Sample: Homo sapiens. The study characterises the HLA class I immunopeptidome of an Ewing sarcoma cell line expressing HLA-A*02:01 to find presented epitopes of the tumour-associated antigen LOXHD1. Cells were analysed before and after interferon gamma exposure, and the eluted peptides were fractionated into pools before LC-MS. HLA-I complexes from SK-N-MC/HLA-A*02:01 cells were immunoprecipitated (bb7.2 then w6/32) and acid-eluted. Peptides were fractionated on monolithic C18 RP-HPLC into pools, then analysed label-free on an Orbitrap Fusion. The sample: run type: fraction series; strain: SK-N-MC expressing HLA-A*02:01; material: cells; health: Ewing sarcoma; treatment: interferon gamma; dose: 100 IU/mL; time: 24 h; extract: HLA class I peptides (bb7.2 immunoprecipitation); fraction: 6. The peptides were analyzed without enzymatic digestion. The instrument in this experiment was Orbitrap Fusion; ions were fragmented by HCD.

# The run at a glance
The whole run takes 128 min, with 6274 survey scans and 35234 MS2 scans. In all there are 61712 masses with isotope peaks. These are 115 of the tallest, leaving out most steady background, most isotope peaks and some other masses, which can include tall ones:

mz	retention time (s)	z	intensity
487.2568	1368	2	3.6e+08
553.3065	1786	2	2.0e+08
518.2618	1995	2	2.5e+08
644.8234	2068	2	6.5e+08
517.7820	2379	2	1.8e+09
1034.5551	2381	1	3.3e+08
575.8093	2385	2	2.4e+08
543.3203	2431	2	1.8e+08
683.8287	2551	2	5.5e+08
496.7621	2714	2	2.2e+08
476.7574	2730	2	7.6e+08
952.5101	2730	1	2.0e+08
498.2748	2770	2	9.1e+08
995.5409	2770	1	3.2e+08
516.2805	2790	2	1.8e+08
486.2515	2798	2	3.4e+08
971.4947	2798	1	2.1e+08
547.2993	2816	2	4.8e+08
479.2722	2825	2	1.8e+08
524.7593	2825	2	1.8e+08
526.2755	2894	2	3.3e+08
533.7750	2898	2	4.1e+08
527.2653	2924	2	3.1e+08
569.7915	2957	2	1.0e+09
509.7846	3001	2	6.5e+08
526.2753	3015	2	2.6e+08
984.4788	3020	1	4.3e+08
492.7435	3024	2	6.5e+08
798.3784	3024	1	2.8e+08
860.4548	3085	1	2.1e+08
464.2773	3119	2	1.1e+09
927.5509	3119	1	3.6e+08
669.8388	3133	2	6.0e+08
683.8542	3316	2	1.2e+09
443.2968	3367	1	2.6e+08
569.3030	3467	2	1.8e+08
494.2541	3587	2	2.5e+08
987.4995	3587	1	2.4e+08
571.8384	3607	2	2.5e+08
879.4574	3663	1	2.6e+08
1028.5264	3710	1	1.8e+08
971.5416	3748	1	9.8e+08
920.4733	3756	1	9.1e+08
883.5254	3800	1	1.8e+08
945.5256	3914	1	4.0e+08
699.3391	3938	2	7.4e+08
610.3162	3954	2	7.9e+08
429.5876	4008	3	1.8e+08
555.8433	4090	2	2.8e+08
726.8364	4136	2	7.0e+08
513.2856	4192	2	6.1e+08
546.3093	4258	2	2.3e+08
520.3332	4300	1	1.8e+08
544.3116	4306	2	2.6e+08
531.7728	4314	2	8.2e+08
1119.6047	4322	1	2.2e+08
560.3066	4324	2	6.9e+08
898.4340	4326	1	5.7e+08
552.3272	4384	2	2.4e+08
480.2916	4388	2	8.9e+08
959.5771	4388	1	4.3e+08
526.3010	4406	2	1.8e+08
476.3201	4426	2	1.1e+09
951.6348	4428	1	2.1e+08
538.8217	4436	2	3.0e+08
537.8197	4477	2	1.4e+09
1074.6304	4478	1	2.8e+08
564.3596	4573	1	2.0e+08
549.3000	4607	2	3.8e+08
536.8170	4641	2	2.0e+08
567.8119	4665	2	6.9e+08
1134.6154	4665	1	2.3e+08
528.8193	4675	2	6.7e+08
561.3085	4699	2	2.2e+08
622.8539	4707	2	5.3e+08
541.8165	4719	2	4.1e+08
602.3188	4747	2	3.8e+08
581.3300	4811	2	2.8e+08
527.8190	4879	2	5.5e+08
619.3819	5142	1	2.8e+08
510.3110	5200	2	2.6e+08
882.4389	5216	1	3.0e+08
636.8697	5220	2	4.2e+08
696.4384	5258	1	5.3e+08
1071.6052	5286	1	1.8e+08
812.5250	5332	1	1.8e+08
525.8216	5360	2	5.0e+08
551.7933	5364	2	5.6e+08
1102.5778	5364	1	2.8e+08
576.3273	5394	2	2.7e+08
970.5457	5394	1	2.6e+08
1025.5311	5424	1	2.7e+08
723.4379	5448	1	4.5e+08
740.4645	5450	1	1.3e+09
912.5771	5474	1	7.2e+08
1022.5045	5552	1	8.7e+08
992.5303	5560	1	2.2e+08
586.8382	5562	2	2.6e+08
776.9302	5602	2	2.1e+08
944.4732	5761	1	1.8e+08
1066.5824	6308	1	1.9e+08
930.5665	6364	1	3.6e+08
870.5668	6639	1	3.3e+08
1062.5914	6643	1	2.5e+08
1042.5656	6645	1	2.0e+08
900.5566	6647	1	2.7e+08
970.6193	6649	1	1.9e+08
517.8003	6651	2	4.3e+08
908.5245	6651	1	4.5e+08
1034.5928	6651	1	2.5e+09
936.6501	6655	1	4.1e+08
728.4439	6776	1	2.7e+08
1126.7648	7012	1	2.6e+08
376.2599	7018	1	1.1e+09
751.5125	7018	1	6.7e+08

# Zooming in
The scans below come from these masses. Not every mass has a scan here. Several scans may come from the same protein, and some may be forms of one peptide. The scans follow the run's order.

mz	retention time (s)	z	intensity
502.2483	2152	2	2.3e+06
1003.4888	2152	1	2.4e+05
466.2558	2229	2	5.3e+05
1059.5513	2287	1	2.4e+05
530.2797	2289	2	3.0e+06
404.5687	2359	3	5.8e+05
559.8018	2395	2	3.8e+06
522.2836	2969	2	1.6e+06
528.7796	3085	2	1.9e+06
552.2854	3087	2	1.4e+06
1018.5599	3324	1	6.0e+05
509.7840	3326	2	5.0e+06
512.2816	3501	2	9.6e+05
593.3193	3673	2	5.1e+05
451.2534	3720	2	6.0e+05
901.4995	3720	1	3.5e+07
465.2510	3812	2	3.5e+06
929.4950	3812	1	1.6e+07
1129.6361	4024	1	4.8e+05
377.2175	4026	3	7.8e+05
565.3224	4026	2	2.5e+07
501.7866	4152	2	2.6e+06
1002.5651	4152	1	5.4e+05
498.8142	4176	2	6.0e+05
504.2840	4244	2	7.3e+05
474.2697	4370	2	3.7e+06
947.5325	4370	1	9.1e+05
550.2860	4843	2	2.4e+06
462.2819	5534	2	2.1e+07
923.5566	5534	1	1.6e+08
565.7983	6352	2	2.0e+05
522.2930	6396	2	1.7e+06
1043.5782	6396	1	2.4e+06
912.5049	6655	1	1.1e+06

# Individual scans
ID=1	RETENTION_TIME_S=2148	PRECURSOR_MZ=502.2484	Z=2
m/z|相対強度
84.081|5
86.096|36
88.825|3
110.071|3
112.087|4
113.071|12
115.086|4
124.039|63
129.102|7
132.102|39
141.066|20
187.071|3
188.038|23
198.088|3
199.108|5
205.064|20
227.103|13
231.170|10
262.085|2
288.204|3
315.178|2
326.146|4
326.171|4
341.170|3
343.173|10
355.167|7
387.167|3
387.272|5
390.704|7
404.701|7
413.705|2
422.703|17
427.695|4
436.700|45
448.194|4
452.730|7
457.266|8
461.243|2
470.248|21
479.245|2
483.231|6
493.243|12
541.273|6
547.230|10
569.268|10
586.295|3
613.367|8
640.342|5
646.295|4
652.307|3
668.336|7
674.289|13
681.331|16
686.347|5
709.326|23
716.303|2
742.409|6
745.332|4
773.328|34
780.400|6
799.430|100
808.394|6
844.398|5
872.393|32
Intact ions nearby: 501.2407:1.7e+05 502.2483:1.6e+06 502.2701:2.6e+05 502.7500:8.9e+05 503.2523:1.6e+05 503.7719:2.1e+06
Fragment annotation:
| m/z | ion |
|---|---|
| 86.10 | imm L/I |
| 112.09 | imm R-NH3 |
| 132.10 | y1 |
| 141.07 | b2-CH4SO |
| 187.07 | int GE |
| 198.09 | b3-CH4SO |
| 199.11 | int PE-CO |
| 205.06 | b2 |
| 227.10 | int PE |
| 231.17 | y2 |
| 262.09 | b3 |
| 326.17 | int PEV |
| 343.17 | int GER |
| 387.17 | b7^2 |
| 427.70 | b8-H2O^2 |
| 436.70 | b8^2 |
| 457.27 | y4 |
| 470.25 | prec-CH4SO^2 |
| 483.23 | b5-CH4SO |
| 493.24 | prec-H2O^2 |
| 547.23 | b5 |
| 613.37 | y5 |
| 709.33 | b7-CH4SO |
| 742.41 | y6 |
| 745.33 | a7 |
| 773.33 | b7 |
| 799.43 | y7 |
| 808.39 | b8-CH4SO |
| 844.40 | a8 |
| 872.39 | b8 |
Proposed peptides:
  GM[+15.9949]GERPEVL: 99%

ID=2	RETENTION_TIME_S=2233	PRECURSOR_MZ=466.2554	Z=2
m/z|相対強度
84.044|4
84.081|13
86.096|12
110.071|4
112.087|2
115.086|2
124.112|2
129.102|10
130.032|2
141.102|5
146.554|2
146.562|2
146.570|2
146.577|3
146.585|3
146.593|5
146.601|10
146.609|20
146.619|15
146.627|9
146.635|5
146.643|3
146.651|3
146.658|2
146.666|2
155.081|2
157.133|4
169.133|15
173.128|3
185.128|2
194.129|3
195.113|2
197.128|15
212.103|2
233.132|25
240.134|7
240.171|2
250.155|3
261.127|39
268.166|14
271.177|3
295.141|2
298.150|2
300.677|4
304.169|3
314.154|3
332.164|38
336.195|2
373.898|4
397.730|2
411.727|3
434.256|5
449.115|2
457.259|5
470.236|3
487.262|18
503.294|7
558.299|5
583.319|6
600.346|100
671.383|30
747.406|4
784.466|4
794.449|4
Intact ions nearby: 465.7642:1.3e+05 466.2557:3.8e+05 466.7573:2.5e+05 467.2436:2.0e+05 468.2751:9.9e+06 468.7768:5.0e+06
Fragment annotation:
| m/z | ion |
|---|---|
| 86.10 | imm L/I |
| 112.09 | imm R-NH3 |
| 155.08 | int PG |
| 157.13 | int LA-CO |
| 185.13 | int LA |
| 197.13 | b2-CH4SO |
| 212.10 | int PGG |
| 233.13 | a2 |
| 261.13 | b2 |
| 268.17 | b3-CH4SO |
| 271.18 | y2-NH3 |
| 300.68 | y6^2 |
| 304.17 | a3 |
| 314.15 | b3-H2O |
| 332.16 | b3 |
| 336.20 | y7^2 |
| 434.26 | prec-CH4SO^2 |
| 503.29 | y5 |
| 583.32 | y6-NH3 |
| 600.35 | y6 |
| 671.38 | y7 |
| 784.47 | y8 |
Proposed peptides:
  M[+15.9949]LAPGGTRI: 99%

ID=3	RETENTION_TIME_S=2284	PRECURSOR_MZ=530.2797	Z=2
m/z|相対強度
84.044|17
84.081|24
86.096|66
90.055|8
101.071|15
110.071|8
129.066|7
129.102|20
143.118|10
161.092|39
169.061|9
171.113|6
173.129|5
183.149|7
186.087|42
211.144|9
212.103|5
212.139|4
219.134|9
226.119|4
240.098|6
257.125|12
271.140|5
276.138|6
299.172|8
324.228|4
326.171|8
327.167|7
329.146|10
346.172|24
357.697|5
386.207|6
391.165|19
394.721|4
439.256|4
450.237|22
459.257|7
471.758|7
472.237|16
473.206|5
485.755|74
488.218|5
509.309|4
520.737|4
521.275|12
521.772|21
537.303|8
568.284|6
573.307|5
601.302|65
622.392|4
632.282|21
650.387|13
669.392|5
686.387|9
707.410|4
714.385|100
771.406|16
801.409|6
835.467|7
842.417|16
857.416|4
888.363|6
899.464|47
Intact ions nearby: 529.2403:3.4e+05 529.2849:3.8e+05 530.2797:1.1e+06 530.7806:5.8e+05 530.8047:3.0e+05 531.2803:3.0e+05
Fragment annotation:
| m/z | ion |
|---|---|
| 84.04 | imm Q-NH3 |
| 84.08 | imm K-NH3 |
| 86.10 | imm L/I |
| 90.06 | y1 |
| 101.07 | imm Q |
| 143.12 | int IG-CO |
| 161.09 | y2 |
| 171.11 | int IG |
| 183.15 | int PL-CO |
| 186.09 | int GQ |
| 211.14 | int PL |
| 212.14 | b2-CH4SO |
| 257.13 | int GQA |
| 271.14 | y3-H2O |
| 276.14 | b2 |
| 299.17 | int IGQ |
| 324.23 | int PLI |
| 326.17 | int DPL |
| 327.17 | b3-CH4SO |
| 329.15 | y4-NH3 |
| 346.17 | y4 |
| 357.70 | b6^2 |
| 386.21 | b7^2 |
| 391.17 | b3 |
| 439.26 | int DPLI |
| 450.24 | b8^2 |
| 459.26 | y5 |
| 473.21 | int M[+15.9949]DPL |
| 485.76 | b9^2 |
| 488.22 | b4 |
| 509.31 | int PLIGQ |
| 521.28 | prec-H2O^2 |
| 537.30 | b5-CH4SO |
| 573.31 | a5 |
| 601.30 | b5 |
| 650.39 | b6-CH4SO |
| 669.39 | y7 |
| 686.39 | a6 |
| 707.41 | b7-CH4SO |
| 714.39 | b6 |
| 771.41 | b7 |
| 835.47 | b8-CH4SO |
| 899.46 | b8 |
Proposed peptides:
  KM[+15.9949]DPLIGQAA: 99%

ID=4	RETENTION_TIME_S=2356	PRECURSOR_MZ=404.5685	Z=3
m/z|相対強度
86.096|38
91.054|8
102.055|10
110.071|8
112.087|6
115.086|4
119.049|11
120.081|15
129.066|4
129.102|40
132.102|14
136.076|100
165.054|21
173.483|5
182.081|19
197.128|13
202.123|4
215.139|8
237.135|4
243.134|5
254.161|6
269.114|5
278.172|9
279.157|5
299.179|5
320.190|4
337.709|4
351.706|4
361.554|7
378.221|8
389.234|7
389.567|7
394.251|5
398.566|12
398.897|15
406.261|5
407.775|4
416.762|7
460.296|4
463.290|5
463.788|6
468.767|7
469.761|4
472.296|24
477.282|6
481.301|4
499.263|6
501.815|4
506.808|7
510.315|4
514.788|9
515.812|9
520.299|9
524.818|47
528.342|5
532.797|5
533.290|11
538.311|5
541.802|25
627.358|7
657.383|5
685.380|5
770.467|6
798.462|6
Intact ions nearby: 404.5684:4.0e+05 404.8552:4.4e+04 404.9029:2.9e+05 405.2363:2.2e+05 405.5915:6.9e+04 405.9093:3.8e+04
Fragment annotation: none made
Proposed peptides: no reliable match

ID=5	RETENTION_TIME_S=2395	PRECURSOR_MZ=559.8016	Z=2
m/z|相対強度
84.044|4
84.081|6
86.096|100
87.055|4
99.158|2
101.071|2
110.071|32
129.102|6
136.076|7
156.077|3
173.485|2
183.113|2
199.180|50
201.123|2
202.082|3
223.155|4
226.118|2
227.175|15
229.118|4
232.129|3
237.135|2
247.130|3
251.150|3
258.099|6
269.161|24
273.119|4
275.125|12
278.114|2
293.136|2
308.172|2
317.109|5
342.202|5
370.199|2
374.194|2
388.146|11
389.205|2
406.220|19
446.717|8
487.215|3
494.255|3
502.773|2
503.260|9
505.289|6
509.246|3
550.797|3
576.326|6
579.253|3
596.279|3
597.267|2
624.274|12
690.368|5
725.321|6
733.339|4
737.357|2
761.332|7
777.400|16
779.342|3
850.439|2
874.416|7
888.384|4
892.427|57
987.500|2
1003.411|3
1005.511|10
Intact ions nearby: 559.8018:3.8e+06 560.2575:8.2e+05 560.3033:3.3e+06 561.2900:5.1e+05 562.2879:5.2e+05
Fragment annotation:
| m/z | ion |
|---|---|
| 86.10 | imm L/I |
| 87.06 | imm N |
| 110.07 | imm H |
| 199.18 | a2 |
| 201.12 | int LD-CO |
| 202.08 | int SN |
| 227.18 | b2 |
| 229.12 | int LD |
| 237.14 | int VH |
| 247.13 | int HH-CO |
| 251.15 | y2-H2O |
| 269.16 | y2 |
| 273.12 | int SNA |
| 275.13 | int HH |
| 308.17 | int AVH |
| 317.11 | int DSN |
| 342.20 | b3 |
| 374.19 | int VHH |
| 388.15 | int DSNA |
| 389.21 | y7^2 |
| 406.22 | y3 |
| 446.72 | y8^2 |
| 494.26 | b9^2 |
| 503.26 | y9^2 |
| 505.29 | y4 |
| 550.80 | prec-H2O^2 |
| 576.33 | y5 |
| 690.37 | y6 |
| 777.40 | y7 |
| 850.44 | b8 |
| 874.42 | y8-H2O |
| 892.43 | y8 |
| 987.50 | b9 |
| 1005.51 | y9 |
Proposed peptides:
  LLDSNAVHHI: 99%

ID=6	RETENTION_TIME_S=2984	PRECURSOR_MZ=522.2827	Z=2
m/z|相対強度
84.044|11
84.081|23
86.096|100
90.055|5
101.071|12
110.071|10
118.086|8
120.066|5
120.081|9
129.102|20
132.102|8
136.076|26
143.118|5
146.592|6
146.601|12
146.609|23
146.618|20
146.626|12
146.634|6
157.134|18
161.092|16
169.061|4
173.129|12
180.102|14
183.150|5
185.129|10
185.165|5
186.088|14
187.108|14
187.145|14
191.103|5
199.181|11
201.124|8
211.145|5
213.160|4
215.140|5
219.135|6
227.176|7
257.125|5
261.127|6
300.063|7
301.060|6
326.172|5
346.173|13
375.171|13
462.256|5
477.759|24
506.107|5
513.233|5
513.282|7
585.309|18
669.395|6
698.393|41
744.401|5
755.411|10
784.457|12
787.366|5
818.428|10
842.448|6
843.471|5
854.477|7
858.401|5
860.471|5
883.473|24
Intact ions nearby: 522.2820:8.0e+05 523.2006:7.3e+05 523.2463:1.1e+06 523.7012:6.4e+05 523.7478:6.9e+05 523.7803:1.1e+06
Compared with scan 3, this peptide measures about 15.99 Da lighter. Recurring here: scan 3's y1, y2, y4 and y7. Moved by the same mass: that scan's b3 to 375.17, b5 to 585.31, b6 to 698.39, b7 to 755.41, b8 to 883.47.
Fragment annotation:
| m/z | ion |
|---|---|
| 84.04 | imm Q-NH3 |
| 84.08 | imm K-NH3 |
| 86.10 | imm L/I |
| 90.06 | y1 |
| 101.07 | imm Q |
| 161.09 | y2 |
| 257.13 | int GQA |
| 326.17 | int DPL |
| 346.17 | y4 |
| 375.17 | b3 |
| 477.76 | b9^2 |
| 513.28 | prec-H2O^2 |
| 585.31 | b5 |
| 669.40 | y7 |
| 698.39 | b6 |
| 755.41 | b7 |
| 883.47 | b8 |
Proposed peptides:
  KMDPLIGQAA: 99%

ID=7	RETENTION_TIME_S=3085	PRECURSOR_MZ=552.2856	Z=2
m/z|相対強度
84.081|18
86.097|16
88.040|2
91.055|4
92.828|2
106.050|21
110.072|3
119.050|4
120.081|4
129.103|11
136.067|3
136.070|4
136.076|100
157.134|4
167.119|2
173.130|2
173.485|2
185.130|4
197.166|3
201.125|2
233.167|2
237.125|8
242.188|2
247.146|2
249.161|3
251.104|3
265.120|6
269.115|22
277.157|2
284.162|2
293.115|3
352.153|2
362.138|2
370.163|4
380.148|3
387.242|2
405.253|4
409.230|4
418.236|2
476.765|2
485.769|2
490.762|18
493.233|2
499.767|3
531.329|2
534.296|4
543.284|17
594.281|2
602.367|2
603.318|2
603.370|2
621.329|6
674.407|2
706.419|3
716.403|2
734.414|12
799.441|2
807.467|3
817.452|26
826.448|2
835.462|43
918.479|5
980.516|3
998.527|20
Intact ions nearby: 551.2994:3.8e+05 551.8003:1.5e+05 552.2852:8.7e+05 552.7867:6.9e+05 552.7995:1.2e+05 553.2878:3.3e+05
Fragment annotation:
| m/z | ion |
|---|---|
| 84.08 | imm K-NH3 |
| 86.10 | imm L/I |
| 88.04 | y1-H2O |
| 106.05 | y1 |
| 136.08 | imm Y |
| 173.13 | int SL-CO |
| 201.13 | int SL |
| 237.13 | int TY-CO |
| 242.19 | b2 |
| 249.16 | int LY-CO |
| 251.10 | y2-H2O |
| 265.12 | int TY |
| 269.12 | y2 |
| 277.16 | int LY |
| 293.12 | int YE |
| 352.15 | y3-H2O |
| 362.14 | int YES-H2O |
| 370.16 | y3 |
| 380.15 | int YES |
| 387.24 | b3-H2O |
| 405.25 | b3 |
| 409.23 | b7-H2O^2 |
| 418.24 | b7^2 |
| 490.76 | b8-H2O^2 |
| 493.23 | int LYES |
| 499.77 | b8^2 |
| 534.30 | b4 |
| 543.28 | prec-H2O^2 |
| 603.32 | b5-H2O |
| 621.33 | b5 |
| 706.42 | a6 |
| 716.40 | b6-H2O |
| 734.41 | b6 |
| 807.47 | a7 |
| 817.45 | b7-H2O |
| 835.46 | b7 |
| 980.52 | b8-H2O |
| 998.53 | b8 |
Proposed peptides:
  KLYESLTYS: 99%

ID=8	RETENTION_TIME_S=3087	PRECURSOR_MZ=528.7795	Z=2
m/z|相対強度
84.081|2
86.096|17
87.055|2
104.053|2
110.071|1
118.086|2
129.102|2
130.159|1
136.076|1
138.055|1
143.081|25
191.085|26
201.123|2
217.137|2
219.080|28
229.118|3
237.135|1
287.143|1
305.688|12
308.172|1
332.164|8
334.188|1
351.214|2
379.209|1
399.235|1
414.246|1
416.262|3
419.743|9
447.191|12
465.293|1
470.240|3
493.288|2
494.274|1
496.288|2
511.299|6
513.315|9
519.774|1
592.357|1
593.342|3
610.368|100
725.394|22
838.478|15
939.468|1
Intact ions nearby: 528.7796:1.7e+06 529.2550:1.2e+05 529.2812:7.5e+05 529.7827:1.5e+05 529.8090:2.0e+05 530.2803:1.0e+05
Fragment annotation:
| m/z | ion |
|---|---|
| 86.10 | imm L/I |
| 104.05 | imm M |
| 118.09 | y1 |
| 143.08 | int AA |
| 191.09 | a2 |
| 201.12 | int ID-CO |
| 219.08 | b2 |
| 229.12 | int ID |
| 305.69 | y6^2 |
| 332.16 | b3 |
| 351.21 | int PPR |
| 399.24 | y4-NH3 |
| 416.26 | y4 |
| 419.74 | y8^2 |
| 447.19 | b4 |
| 470.24 | b9^2 |
| 493.29 | int PPRAA |
| 496.29 | y5-NH3 |
| 513.32 | y5 |
| 519.77 | prec-H2O^2 |
| 593.34 | y6-NH3 |
| 610.37 | y6 |
| 725.39 | y7 |
| 838.48 | y8 |
| 939.47 | b9 |
Proposed peptides:
  SMIDPPRAAV: 99%

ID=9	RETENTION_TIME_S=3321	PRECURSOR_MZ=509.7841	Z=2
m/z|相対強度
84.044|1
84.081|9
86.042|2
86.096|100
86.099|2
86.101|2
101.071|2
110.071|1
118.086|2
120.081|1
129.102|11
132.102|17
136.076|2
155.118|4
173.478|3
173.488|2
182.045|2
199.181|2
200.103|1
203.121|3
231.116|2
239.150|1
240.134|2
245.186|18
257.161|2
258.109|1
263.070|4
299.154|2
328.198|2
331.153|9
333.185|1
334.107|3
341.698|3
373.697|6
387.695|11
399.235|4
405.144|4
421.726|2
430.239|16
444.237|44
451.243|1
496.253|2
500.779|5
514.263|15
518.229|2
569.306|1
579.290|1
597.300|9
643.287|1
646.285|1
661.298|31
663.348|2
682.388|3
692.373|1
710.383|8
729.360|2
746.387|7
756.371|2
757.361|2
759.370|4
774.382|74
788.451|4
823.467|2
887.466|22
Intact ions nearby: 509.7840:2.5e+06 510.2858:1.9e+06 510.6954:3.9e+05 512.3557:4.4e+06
Fragment annotation:
| m/z | ion |
|---|---|
| 84.04 | imm Q-NH3 |
| 84.08 | imm K-NH3 |
| 86.10 | imm L/I |
| 101.07 | imm Q |
| 132.10 | y1 |
| 200.10 | int QA |
| 239.15 | b2-H2O |
| 240.13 | b2-NH3 |
| 245.19 | y2 |
| 257.16 | b2 |
| 258.11 | int AAD |
| 263.07 | int DM[+15.9949] |
| 328.20 | b3 |
| 331.15 | b6^2 |
| 334.11 | int ADM[+15.9949] |
| 387.70 | b7^2 |
| 399.24 | b4 |
| 405.14 | int AADM[+15.9949] |
| 444.24 | b8^2 |
| 496.25 | b5-H2O |
| 500.78 | prec-H2O^2 |
| 514.26 | b5 |
| 597.30 | b6-CH4SO |
| 643.29 | b6-H2O |
| 661.30 | b6 |
| 710.38 | b7-CH4SO |
| 746.39 | a7 |
| 756.37 | b7-H2O |
| 757.36 | b7-NH3 |
| 774.38 | b7 |
| 823.47 | b8-CH4SO |
| 887.47 | b8 |
Proposed peptides:
  KQAADM[+15.9949]ILL: 99%

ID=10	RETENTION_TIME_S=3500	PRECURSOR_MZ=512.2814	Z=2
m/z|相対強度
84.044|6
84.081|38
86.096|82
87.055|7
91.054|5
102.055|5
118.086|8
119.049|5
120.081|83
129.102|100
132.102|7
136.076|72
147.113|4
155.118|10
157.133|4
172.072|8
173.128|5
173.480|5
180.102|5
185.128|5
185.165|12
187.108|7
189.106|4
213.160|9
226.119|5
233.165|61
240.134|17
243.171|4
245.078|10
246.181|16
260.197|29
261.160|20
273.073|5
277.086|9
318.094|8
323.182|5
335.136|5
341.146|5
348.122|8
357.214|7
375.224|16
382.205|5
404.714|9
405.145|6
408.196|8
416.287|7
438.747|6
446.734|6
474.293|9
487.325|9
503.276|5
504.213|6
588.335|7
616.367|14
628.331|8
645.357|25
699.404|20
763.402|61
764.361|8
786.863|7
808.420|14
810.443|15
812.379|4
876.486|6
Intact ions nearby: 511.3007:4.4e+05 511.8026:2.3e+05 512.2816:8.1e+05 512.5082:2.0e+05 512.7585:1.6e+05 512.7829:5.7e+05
Fragment annotation:
| m/z | ion |
|---|---|
| 84.04 | imm E-H2O |
| 84.08 | imm K-NH3 |
| 86.10 | imm L/I |
| 102.06 | imm E |
| 120.08 | imm F |
| 132.10 | y1 |
| 233.17 | a2 |
| 243.17 | y2-NH3 |
| 260.20 | y2 |
| 261.16 | b2 |
| 277.09 | int M[+15.9949]E |
| 348.12 | int M[+15.9949]EA |
| 382.21 | y7^2 |
| 405.15 | int M[+15.9949]EAG |
| 408.20 | b3 |
| 416.29 | y4 |
| 438.75 | y8^2 |
| 446.73 | b8^2 |
| 487.33 | y5 |
| 503.28 | prec-H2O^2 |
| 616.37 | y6 |
| 699.40 | y7-CH4SO |
| 763.40 | y7 |
| 764.36 | b7 |
| 876.49 | y8 |
Proposed peptides:
  FIM[+15.9949]EAGVKL: 99%

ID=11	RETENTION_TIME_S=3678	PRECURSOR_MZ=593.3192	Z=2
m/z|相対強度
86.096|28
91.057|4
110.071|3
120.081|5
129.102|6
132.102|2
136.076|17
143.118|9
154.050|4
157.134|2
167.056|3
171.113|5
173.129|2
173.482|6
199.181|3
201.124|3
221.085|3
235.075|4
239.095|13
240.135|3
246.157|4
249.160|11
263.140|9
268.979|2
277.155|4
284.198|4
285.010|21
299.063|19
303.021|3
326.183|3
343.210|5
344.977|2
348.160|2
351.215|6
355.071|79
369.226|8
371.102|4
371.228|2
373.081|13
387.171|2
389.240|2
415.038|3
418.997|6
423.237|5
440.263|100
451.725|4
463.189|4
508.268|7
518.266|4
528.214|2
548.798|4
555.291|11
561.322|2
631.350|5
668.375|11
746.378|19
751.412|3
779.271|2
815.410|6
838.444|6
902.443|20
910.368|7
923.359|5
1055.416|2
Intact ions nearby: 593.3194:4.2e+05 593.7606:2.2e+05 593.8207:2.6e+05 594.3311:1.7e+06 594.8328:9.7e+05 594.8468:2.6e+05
Fragment annotation:
| m/z | ion |
|---|---|
| 86.10 | imm L/I |
| 143.12 | a2 |
| 171.11 | b2 |
| 173.13 | int IS-CO |
| 201.12 | int IS |
| 235.08 | int SM[+15.9949] |
| 246.16 | y2 |
| 284.20 | b3 |
| 326.18 | y3-NH3 |
| 343.21 | y3 |
| 348.16 | int ISM[+15.9949] |
| 351.22 | int PPR |
| 371.23 | b4 |
| 423.24 | y4-NH3 |
| 440.26 | y4 |
| 451.73 | y8^2 |
| 463.19 | int SM[+15.9949]ID |
| 508.27 | y9^2 |
| 518.27 | b5 |
| 548.80 | b10^2 |
| 555.29 | y5 |
| 561.32 | prec-CH4SO^2 |
| 631.35 | b6 |
| 668.38 | y6 |
| 746.38 | b7 |
| 751.41 | y7-CH4SO |
| 815.41 | y7 |
| 838.44 | y8-CH4SO |
| 902.44 | y8 |
Proposed peptides:
  GLISM[+15.9949]IDPPRA: 99%

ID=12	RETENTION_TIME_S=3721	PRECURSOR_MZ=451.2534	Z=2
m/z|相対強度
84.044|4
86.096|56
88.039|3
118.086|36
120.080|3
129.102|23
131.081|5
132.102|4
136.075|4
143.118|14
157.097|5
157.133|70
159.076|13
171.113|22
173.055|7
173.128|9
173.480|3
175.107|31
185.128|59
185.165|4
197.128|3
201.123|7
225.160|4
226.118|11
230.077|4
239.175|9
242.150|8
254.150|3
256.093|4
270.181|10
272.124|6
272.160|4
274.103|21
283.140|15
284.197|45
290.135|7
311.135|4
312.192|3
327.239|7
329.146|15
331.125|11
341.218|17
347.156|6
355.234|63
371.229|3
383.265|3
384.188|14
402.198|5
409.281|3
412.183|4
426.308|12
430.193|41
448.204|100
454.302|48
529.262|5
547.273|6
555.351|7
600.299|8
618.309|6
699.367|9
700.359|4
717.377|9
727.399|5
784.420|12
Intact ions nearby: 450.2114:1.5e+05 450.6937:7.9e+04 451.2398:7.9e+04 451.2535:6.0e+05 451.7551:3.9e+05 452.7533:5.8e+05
Fragment annotation:
| m/z | ion |
|---|---|
| 86.10 | imm L/I |
| 88.04 | imm D |
| 118.09 | y1 |
| 131.08 | int TG-CO |
| 143.12 | int VA-CO |
| 157.10 | y2-H2O |
| 157.13 | a2 |
| 159.08 | int TG |
| 171.11 | int VA |
| 173.06 | int GD |
| 173.13 | int VT-CO |
| 175.11 | y2 |
| 185.13 | b2 |
| 201.12 | int VT |
| 230.08 | int GDG |
| 254.15 | int AVT-H2O |
| 256.09 | int TGD-H2O |
| 270.18 | int VAV |
| 272.12 | y3-H2O |
| 272.16 | int AVT |
| 274.10 | int TGD |
| 284.20 | b3 |
| 290.14 | y3 |
| 327.24 | a4 |
| 329.15 | y4-H2O |
| 331.13 | int TGDG |
| 347.16 | y4 |
| 355.23 | b4 |
| 371.23 | int VAVT |
| 383.27 | int IVAV |
| 426.31 | a5 |
| 430.19 | y5-H2O |
| 448.20 | y5 |
| 454.30 | b5 |
| 529.26 | y6-H2O |
| 547.27 | y6 |
| 555.35 | b6 |
| 600.30 | y7-H2O |
| 618.31 | y7 |
| 699.37 | y8-H2O |
| 717.38 | y8 |
| 727.40 | b8 |
| 784.42 | b9 |
Proposed peptides:
  AIVAVTGDGV: 99%

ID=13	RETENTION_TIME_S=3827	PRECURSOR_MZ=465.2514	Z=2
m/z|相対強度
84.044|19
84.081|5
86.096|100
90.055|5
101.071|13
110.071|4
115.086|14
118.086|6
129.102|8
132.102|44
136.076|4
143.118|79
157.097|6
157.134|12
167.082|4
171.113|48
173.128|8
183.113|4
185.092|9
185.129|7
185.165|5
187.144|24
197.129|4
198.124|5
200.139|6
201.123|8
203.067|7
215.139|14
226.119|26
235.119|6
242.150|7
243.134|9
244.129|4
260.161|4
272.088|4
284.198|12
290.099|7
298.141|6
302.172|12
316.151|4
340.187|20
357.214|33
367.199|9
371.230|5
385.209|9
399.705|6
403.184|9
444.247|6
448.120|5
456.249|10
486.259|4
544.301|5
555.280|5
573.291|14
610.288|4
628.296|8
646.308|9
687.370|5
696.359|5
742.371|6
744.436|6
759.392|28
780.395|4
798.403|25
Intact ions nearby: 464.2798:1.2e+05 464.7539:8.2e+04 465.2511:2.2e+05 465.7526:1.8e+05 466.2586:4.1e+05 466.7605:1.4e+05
Fragment annotation:
| m/z | ion |
|---|---|
| 84.04 | imm Q-NH3 |
| 86.10 | imm L/I |
| 101.07 | imm Q |
| 132.10 | y1 |
| 143.12 | a2 |
| 157.10 | int SP-CO |
| 167.08 | int SP-H2O |
| 171.11 | b2 |
| 173.13 | int LS-CO |
| 183.11 | int LS-H2O |
| 185.09 | int SP |
| 198.12 | int PQ-CO |
| 201.12 | int LS |
| 203.07 | int SD |
| 226.12 | int PQ |
| 242.15 | y2-H2O |
| 243.13 | y2-NH3 |
| 260.16 | y2 |
| 272.09 | int SDS-H2O |
| 284.20 | b3 |
| 290.10 | int SDS |
| 298.14 | int LSD-H2O |
| 316.15 | int LSD |
| 340.19 | y3-NH3 |
| 357.21 | y3 |
| 371.23 | b4 |
| 403.18 | int LSDS |
| 444.25 | y4 |
| 456.25 | prec-H2O^2 |
| 486.26 | b5 |
| 555.28 | b6-H2O |
| 573.29 | b6 |
| 628.30 | y6-H2O |
| 646.31 | y6 |
| 742.37 | y7-NH3 |
| 759.39 | y7 |
| 780.40 | b8-H2O |
| 798.40 | b8 |
Proposed peptides:
  AVLSDSPQL: 99%

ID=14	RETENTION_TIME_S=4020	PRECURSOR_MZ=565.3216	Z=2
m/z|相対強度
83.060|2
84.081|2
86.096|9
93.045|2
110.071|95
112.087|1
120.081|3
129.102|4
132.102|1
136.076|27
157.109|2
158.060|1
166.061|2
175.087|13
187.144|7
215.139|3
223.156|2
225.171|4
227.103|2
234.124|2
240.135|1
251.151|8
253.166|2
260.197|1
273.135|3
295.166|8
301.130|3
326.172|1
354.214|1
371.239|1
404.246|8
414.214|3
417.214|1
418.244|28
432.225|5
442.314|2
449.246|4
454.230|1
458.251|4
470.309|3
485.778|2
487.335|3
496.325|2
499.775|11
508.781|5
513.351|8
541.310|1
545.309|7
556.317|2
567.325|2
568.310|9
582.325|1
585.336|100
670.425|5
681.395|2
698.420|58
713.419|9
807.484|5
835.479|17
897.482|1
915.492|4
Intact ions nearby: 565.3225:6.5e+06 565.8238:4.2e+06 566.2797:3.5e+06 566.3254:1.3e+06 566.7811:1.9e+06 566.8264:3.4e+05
Fragment annotation:
| m/z | ion |
|---|---|
| 86.10 | imm L/I |
| 110.07 | imm H |
| 112.09 | imm R-NH3 |
| 132.10 | y1 |
| 136.08 | imm Y |
| 187.14 | int LT-CO |
| 215.14 | int LT |
| 223.16 | int LH-CO |
| 251.15 | int LH |
| 253.17 | b2-NH3 |
| 273.14 | int HY-CO |
| 295.17 | y2 |
| 301.13 | int HY |
| 354.21 | b3-NH3 |
| 371.24 | b3 |
| 414.21 | y3-H2O |
| 418.24 | b7^2 |
| 432.23 | y3 |
| 442.31 | a4 |
| 470.31 | b4 |
| 499.78 | b8^2 |
| 545.31 | y4 |
| 556.32 | prec-H2O^2 |
| 567.33 | b5-H2O |
| 568.31 | b5-NH3 |
| 585.34 | b5 |
| 670.43 | a6 |
| 681.40 | b6-NH3 |
| 698.42 | b6 |
| 807.48 | a7 |
| 835.48 | b7 |
Proposed peptides:
  RLTVDLHYL: 99%

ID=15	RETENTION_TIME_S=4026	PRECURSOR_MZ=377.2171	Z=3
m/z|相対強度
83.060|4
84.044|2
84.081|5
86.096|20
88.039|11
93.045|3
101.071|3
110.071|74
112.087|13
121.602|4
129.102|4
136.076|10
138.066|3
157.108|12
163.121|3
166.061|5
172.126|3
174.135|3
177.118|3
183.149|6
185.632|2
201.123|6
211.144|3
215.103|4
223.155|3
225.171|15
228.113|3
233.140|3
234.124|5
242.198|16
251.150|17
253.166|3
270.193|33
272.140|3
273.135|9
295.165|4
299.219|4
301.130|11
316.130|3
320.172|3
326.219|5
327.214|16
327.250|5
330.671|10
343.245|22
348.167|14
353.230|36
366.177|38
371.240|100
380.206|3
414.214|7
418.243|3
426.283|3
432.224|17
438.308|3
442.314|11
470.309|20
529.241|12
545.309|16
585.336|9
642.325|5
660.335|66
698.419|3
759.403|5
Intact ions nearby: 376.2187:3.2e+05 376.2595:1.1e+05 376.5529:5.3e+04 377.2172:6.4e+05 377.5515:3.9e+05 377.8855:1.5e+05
The same neutral mass as scan 14, in a different charge state and at about the same time. Recurring here: that scan's b3, b4, b5, b6, b7^2, y2, y3 and y4.
Fragment annotation:
| m/z | ion |
|---|---|
| 86.10 | imm L/I |
| 88.04 | imm D |
| 110.07 | imm H |
| 112.09 | imm R-NH3 |
| 136.08 | imm Y |
| 177.12 | b3-H2O^2 |
| 201.12 | int TV |
| 215.10 | int VD |
| 223.16 | int LH-CO |
| 242.20 | a2 |
| 251.15 | int LH |
| 253.17 | b2-NH3 |
| 270.19 | b2 |
| 273.14 | int HY-CO |
| 295.17 | y2 |
| 301.13 | int HY |
| 330.67 | y5^2 |
| 343.25 | a3 |
| 353.23 | b3-H2O |
| 366.18 | int DLH |
| 371.24 | b3 |
| 380.21 | y6^2 |
| 414.21 | y3-H2O |
| 418.24 | b7^2 |
| 432.22 | y3 |
| 442.31 | a4 |
| 470.31 | b4 |
| 529.24 | int DLHY |
| 545.31 | y4 |
| 585.34 | b5 |
| 642.33 | y5-H2O |
| 660.34 | y5 |
| 698.42 | b6 |
| 759.40 | y6 |
Proposed peptides:
  RLTVDLHYL: 99%

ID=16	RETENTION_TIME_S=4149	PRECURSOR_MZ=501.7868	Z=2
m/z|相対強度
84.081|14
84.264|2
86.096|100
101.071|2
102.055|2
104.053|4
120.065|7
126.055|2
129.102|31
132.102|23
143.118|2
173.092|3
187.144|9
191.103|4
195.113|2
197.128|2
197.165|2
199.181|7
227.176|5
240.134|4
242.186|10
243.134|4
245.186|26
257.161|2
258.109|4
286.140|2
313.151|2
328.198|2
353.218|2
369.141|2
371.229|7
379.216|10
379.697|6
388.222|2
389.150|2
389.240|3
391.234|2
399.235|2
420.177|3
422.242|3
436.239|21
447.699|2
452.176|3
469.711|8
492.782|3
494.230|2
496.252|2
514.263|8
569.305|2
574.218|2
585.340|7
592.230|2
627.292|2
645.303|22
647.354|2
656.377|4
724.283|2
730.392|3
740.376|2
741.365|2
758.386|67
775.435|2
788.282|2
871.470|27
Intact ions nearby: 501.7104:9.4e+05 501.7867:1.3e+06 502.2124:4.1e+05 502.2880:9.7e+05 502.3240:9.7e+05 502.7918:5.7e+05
Against scan 9, this peptide measures about 15.99 Da lighter. The peaks in common include scan 9's b2, b3, b4, b5, y1 and y2. Shifted by that mass, divided by the ion's charge: scan 9's b6 to 645.30, b7 to 758.39, b7^2 to 379.70, b8 to 871.47, b8^2 to 436.24.
Fragment annotation:
| m/z | ion |
|---|---|
| 84.08 | imm K-NH3 |
| 86.10 | imm L/I |
| 101.07 | imm Q |
| 104.05 | imm M |
| 132.10 | y1 |
| 227.18 | y2-H2O |
| 240.13 | b2-NH3 |
| 245.19 | y2 |
| 257.16 | b2 |
| 258.11 | int AAD |
| 328.20 | b3 |
| 379.70 | b7^2 |
| 389.15 | int AADM |
| 399.24 | b4 |
| 436.24 | b8^2 |
| 492.78 | prec-H2O^2 |
| 496.25 | b5-H2O |
| 514.26 | b5 |
| 627.29 | b6-H2O |
| 645.30 | b6 |
| 730.39 | a7 |
| 740.38 | b7-H2O |
| 741.37 | b7-NH3 |
| 758.39 | b7 |
| 871.47 | b8 |
Proposed peptides:
  KQAADMILL: 99%

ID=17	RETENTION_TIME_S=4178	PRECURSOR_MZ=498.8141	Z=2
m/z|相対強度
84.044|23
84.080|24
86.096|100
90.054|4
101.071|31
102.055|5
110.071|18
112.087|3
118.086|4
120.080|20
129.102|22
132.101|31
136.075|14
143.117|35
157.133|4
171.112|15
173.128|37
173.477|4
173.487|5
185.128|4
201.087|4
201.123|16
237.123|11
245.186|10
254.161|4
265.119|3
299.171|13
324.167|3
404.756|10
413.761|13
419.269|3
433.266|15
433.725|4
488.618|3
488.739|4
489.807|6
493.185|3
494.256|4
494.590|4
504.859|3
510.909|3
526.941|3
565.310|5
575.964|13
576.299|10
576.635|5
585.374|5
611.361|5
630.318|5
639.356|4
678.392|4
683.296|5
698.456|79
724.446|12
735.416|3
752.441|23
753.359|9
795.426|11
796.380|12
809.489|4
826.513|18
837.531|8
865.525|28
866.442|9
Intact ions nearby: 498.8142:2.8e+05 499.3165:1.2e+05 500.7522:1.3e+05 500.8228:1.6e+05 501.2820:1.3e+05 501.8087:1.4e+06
Fragment annotation:
| m/z | ion |
|---|---|
| 84.04 | imm Q-NH3 |
| 86.10 | imm L/I |
| 101.07 | imm Q |
| 112.09 | imm R-NH3 |
| 132.10 | y1 |
| 143.12 | a2 |
| 171.11 | b2 |
| 173.13 | int SL-CO |
| 201.12 | int SL |
| 245.19 | y2 |
| 254.16 | int PR |
| 299.17 | b3 |
| 404.76 | y7-H2O^2 |
| 413.76 | y7^2 |
| 433.27 | b8^2 |
| 489.81 | prec-H2O^2 |
| 611.36 | a6 |
| 639.36 | b6 |
| 698.46 | y6 |
| 724.45 | a7 |
| 735.42 | b7-NH3 |
| 752.44 | b7 |
| 809.49 | y7-NH3 |
| 826.51 | y7 |
| 837.53 | a8 |
| 865.53 | b8 |
Proposed peptides:
  GLQPRSLLL: 99%

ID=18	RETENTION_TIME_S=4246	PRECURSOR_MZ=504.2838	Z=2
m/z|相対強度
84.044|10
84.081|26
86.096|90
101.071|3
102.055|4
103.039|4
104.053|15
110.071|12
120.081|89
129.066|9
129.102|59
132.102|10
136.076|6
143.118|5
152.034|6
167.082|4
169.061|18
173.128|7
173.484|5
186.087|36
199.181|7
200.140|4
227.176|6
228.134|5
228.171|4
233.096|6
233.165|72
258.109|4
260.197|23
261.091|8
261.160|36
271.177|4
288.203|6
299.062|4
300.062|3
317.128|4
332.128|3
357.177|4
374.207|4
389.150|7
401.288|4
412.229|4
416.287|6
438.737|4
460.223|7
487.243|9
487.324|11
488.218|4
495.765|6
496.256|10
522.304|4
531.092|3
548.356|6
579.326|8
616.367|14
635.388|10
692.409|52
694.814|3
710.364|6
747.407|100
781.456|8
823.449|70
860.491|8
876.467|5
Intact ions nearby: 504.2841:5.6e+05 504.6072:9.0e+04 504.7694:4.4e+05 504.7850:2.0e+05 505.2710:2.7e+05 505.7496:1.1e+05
Against scan 10, the neutral mass is about 16.00 Da lighter. The peaks in common include scan 10's b2, y1, y2, y4, y5 and y6. Shifted by that mass, divided by the ion's charge: that scan's b8^2 to 438.74, y7 to 747.41, y7^2 to 374.21, y8 to 860.49.
Fragment annotation:
| m/z | ion |
|---|---|
| 84.04 | imm E-H2O |
| 84.08 | imm K-NH3 |
| 86.10 | imm L/I |
| 101.07 | int AG-CO |
| 102.06 | imm E |
| 104.05 | imm M |
| 120.08 | imm F |
| 129.07 | int AG |
| 132.10 | y1 |
| 228.13 | int AGV |
| 228.17 | int VK |
| 233.10 | int ME-CO |
| 233.17 | a2 |
| 258.11 | int EAG |
| 260.20 | y2 |
| 261.09 | int ME |
| 261.16 | b2 |
| 332.13 | int MEA |
| 357.18 | int EAGV |
| 374.21 | y7^2 |
| 389.15 | int MEAG |
| 416.29 | y4 |
| 438.74 | b8^2 |
| 487.32 | y5 |
| 495.77 | prec-NH3^2 |
| 616.37 | y6 |
| 747.41 | y7 |
| 860.49 | y8 |
| 876.47 | b8 |
Proposed peptides:
  FIMEAGVKL: 99%
Probable co-eluting peptide: GQMGSFIRL/2 at m/z 504.77, with b2 186.09, y2 288.20, b3 317.13, y3 401.29, y4 548.36, y5 635.39, y6 692.41, y7 823.45

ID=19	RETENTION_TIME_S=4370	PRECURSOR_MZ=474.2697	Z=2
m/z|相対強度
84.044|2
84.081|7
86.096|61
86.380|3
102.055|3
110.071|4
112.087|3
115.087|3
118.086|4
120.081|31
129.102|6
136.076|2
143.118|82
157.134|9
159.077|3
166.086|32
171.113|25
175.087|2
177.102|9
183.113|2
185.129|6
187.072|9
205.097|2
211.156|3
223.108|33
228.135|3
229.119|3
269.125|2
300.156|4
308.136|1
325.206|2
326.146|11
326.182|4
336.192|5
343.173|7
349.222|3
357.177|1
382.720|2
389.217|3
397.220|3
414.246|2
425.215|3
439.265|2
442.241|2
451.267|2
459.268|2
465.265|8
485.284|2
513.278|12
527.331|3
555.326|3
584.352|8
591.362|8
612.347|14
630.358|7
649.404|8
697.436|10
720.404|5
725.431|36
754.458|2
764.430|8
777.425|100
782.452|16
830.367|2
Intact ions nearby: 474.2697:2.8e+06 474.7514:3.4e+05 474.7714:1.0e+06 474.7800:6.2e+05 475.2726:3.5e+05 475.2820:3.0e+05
Fragment annotation:
| m/z | ion |
|---|---|
| 84.04 | imm E-H2O |
| 86.10 | imm L/I |
| 102.06 | imm E |
| 112.09 | imm R-NH3 |
| 120.08 | imm F |
| 143.12 | a2 |
| 159.08 | int GE-CO |
| 166.09 | y1 |
| 171.11 | b2 |
| 187.07 | int GE |
| 205.10 | y2-H2O |
| 223.11 | y2 |
| 228.14 | b3 |
| 336.19 | y3 |
| 343.17 | int GER |
| 357.18 | b4 |
| 389.22 | y7^2 |
| 442.24 | int GERV |
| 465.27 | prec-H2O^2 |
| 485.28 | a5 |
| 513.28 | b5 |
| 584.35 | a6 |
| 591.36 | y5 |
| 612.35 | b6 |
| 697.44 | a7 |
| 720.40 | y6 |
| 725.43 | b7 |
| 754.46 | a8 |
| 777.43 | y7 |
| 782.45 | b8 |
Proposed peptides:
  GLGERVLGF: 99%
Probable co-eluting peptide: ALDPIIHGL/2 at m/z 474.78, with b2 185.13, b3 300.16, y3 326.18, y4 439.27, y6 649.40, y7 764.43

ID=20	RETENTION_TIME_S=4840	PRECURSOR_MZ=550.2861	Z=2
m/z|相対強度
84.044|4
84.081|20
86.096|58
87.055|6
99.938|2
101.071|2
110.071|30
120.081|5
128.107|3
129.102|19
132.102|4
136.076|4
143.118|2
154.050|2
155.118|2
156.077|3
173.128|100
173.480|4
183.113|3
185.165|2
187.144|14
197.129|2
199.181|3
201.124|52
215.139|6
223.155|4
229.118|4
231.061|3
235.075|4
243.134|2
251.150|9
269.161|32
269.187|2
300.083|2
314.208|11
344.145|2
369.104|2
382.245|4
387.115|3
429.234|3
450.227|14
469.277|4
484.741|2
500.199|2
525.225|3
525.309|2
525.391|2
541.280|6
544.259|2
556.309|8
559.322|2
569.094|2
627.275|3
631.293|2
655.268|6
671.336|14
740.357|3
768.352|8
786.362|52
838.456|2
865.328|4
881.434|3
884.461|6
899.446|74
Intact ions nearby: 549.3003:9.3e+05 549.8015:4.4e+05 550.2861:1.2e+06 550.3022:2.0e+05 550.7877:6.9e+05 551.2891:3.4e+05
Fragment annotation:
| m/z | ion |
|---|---|
| 86.10 | imm L/I |
| 110.07 | imm H |
| 132.10 | y1 |
| 173.13 | a2 |
| 183.11 | b2-H2O |
| 201.12 | b2 |
| 229.12 | int LD |
| 231.06 | int DD |
| 251.15 | y2-H2O |
| 269.16 | y2 |
| 314.21 | b3 |
| 344.15 | int LDD |
| 382.25 | y3 |
| 429.23 | b4 |
| 450.23 | y8^2 |
| 469.28 | y4 |
| 484.74 | b9^2 |
| 541.28 | prec-H2O^2 |
| 544.26 | b5 |
| 556.31 | y5 |
| 631.29 | b6 |
| 671.34 | y6 |
| 768.35 | y7-H2O |
| 786.36 | y7 |
| 881.43 | y8-H2O |
| 899.45 | y8 |
Proposed peptides:
  SLLDDSSLHL: 99%

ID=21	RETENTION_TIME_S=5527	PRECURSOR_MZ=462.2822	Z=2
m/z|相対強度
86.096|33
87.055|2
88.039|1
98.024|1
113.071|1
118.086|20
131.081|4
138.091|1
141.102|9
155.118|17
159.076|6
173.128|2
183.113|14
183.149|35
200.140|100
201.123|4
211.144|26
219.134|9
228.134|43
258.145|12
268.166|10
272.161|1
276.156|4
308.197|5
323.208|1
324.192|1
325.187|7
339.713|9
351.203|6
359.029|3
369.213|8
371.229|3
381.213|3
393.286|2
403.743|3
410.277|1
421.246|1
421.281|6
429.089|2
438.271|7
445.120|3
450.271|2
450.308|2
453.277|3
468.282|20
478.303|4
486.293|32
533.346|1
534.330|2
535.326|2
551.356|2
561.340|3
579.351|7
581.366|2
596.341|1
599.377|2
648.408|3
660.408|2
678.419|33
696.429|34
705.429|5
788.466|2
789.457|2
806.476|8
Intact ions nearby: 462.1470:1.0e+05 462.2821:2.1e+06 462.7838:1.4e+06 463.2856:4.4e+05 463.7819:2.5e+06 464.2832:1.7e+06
Fragment annotation:
| m/z | ion |
|---|---|
| 86.10 | imm L/I |
| 87.06 | a1 |
| 118.09 | y1 |
| 131.08 | int GT-CO |
| 159.08 | int GT |
| 183.15 | int IP-CO |
| 200.14 | a2 |
| 201.12 | y2-H2O |
| 211.14 | int IP |
| 219.13 | y2 |
| 228.13 | b2 |
| 258.15 | y3-H2O |
| 268.17 | int PLG |
| 272.16 | int LGT |
| 276.16 | y3 |
| 308.20 | int PLP |
| 325.19 | b3 |
| 369.21 | int PLGT |
| 371.23 | y4-H2O |
| 410.28 | a4 |
| 421.25 | b4-NH3 |
| 421.28 | int IPLP |
| 438.27 | b4 |
| 453.28 | prec-H2O^2 |
| 468.28 | y5-H2O |
| 478.30 | int PLPLG |
| 486.29 | y5 |
| 535.33 | b5 |
| 579.35 | int PLPLGT |
| 581.37 | y6-H2O |
| 599.38 | y6 |
| 648.41 | b6 |
| 678.42 | y7-H2O |
| 696.43 | y7 |
| 705.43 | b7 |
| 788.47 | b8-H2O |
| 789.46 | b8-NH3 |
| 806.48 | b8 |
Proposed peptides:
  NIPLPLGTV: 99%

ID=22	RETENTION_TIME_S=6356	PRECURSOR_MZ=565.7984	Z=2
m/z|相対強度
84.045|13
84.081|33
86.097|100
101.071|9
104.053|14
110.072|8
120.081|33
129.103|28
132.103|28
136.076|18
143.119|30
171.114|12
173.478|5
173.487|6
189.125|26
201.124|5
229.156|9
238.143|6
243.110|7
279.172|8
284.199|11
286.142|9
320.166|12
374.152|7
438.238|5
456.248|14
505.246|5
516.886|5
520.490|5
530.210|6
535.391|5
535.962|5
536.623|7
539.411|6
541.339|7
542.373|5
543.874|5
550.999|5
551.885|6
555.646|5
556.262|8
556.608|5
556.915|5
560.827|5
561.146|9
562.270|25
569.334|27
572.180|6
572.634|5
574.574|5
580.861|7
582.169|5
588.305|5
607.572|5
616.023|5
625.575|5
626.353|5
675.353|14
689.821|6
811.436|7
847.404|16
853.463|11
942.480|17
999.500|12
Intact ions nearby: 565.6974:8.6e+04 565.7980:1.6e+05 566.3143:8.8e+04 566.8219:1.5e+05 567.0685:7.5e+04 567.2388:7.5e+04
Fragment annotation:
| m/z | ion |
|---|---|
| 84.05 | imm Q-NH3 |
| 86.10 | imm L/I |
| 101.07 | imm Q |
| 104.05 | imm M |
| 132.10 | y1 |
| 143.12 | a2 |
| 171.11 | b2 |
| 189.13 | y2 |
| 243.11 | int GGQ |
| 284.20 | b3 |
| 286.14 | int LGD |
| 320.17 | y3 |
| 374.15 | int GGQM |
| 438.24 | b5-H2O |
| 456.25 | b5 |
| 505.25 | y5 |
| 541.34 | a6 |
| 562.27 | y6 |
| 569.33 | b6 |
| 626.35 | b7 |
| 675.35 | y7 |
| 811.44 | b9 |
| 847.40 | y9 |
| 942.48 | b10 |
| 999.50 | b11 |
Proposed peptides:
  GLLGDIGGQMGL: 99%

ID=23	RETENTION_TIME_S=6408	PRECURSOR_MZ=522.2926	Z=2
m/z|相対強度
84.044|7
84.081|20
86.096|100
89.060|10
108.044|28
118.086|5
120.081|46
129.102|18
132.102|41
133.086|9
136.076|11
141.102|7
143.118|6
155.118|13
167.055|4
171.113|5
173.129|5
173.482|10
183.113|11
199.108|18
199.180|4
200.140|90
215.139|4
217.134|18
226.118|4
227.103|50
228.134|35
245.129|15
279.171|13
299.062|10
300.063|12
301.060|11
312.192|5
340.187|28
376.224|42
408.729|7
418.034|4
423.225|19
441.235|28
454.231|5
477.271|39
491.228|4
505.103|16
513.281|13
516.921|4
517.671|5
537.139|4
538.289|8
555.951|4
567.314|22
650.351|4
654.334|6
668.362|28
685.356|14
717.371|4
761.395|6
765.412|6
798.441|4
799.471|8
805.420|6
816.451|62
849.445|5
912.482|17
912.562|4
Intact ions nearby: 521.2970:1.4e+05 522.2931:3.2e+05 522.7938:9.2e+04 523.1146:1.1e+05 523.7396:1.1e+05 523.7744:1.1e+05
Fragment annotation:
| m/z | ion |
|---|---|
| 84.04 | imm E-H2O |
| 86.10 | imm L/I |
| 120.08 | imm F |
| 132.10 | y1 |
| 171.11 | int TP-CO |
| 199.11 | int TP |
| 200.14 | a2 |
| 215.14 | int IT |
| 217.13 | int PF-CO |
| 227.10 | int PE |
| 228.13 | b2 |
| 245.13 | int PF |
| 279.17 | y2 |
| 312.19 | int ITP |
| 340.19 | int IPE |
| 376.22 | y3 |
| 441.24 | int PEIT |
| 454.23 | b4 |
| 477.27 | y4 |
| 538.29 | int PEITP |
| 567.31 | b5 |
| 650.35 | b6-H2O |
| 668.36 | b6 |
| 685.36 | int PEITPF |
| 765.41 | b7 |
| 798.44 | y7-H2O |
| 816.45 | y7 |
| 912.48 | b8 |
Proposed peptides:
  NIPEITPFL: 99%

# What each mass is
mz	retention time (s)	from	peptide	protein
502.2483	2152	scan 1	GM[+15.9949]GERPEVL	CHD6
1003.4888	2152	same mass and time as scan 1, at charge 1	GM[+15.9949]GERPEVL	CHD6
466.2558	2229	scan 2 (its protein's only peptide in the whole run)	M[+15.9949]LAPGGTRI	BZW2 (rests on one peptide)
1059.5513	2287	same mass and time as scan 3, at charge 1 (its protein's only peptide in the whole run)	KM[+15.9949]DPLIGQAA	BTG1 (rests on one peptide)
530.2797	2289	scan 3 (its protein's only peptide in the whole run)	KM[+15.9949]DPLIGQAA	BTG1 (rests on one peptide)
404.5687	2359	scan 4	unknown	-
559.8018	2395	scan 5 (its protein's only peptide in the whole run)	LLDSNAVHHI	MAT2B (rests on one peptide)
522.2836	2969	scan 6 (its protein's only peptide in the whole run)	KMDPLIGQAA	BTG1 (rests on one peptide)
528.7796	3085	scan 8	SMIDPPRAAV	ATP1A1 (or a close relative)
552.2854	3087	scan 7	KLYESLTYS	CHD6
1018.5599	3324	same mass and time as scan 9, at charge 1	KQAADM[+15.9949]ILL	ATP1A1 (or a close relative)
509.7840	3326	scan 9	KQAADM[+15.9949]ILL	ATP1A1 (or a close relative)
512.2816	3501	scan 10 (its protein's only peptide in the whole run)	FIM[+15.9949]EAGVKL	CCNQ (rests on one peptide)
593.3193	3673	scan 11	GLISM[+15.9949]IDPPRA	ATP1A1 (or a close relative)
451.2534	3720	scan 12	AIVAVTGDGV	ATP1A1 (or a close relative)
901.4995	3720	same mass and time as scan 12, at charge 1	AIVAVTGDGV	ATP1A1 (or a close relative)
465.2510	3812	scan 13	AVLSDSPQL	HAUS6
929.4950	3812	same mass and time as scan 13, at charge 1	AVLSDSPQL	HAUS6
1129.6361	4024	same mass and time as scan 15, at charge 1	RLTVDLHYL	HAUS6
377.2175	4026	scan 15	RLTVDLHYL	HAUS6
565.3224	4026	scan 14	RLTVDLHYL	HAUS6
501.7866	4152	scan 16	KQAADMILL	ATP1A1 (or a close relative)
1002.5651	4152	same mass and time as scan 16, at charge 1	KQAADMILL	ATP1A1 (or a close relative)
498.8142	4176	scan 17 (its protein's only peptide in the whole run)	GLQPRSLLL	MRPS15 (rests on one peptide)
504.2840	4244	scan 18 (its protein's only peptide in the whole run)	FIMEAGVKL	CCNQ (rests on one peptide)
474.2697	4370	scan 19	GLGERVLGF	ATP1A1 (or a close relative)
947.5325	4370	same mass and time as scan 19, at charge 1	GLGERVLGF	ATP1A1 (or a close relative)
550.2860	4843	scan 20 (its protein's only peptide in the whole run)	SLLDDSSLHL	LLGL1 (rests on one peptide)
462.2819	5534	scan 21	NIPLPLGTV	ATP1A1 (or a close relative)
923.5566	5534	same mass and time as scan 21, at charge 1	NIPLPLGTV	ATP1A1 (or a close relative)
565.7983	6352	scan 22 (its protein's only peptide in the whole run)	GLLGDIGGQMGL	ASIC1 (rests on one peptide)
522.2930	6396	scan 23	NIPEITPFL	ATP1A1 (or a close relative)
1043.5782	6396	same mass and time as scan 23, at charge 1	NIPEITPFL	ATP1A1 (or a close relative)
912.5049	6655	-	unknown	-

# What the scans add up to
- Scans 1 and 7: 2 peptides of Chromodomain-helicase-DNA-binding protein 6 (CHD6, Q8TD26). These scans cover residues 1638-1646 and 1883-1891 of its 2715 residues.
- Scans 8, 9, 11, 12, 16, 19, 21 and 23: 7 peptides of Sodium/potassium-transporting ATPase subunit alpha-1 (ATP1A1, P05023). These scans cover residues 547-555, 587-599, 710-719, 743-751, 783-791 and 797-805 of its 1023 residues. Each could also come from a close relative.
- Scans 13, 14 and 15: 2 peptides of HAUS augmin-like complex subunit 6 (HAUS6, Q7Z4H7). These scans cover residues 329-337 and 547-555 of its 955 residues.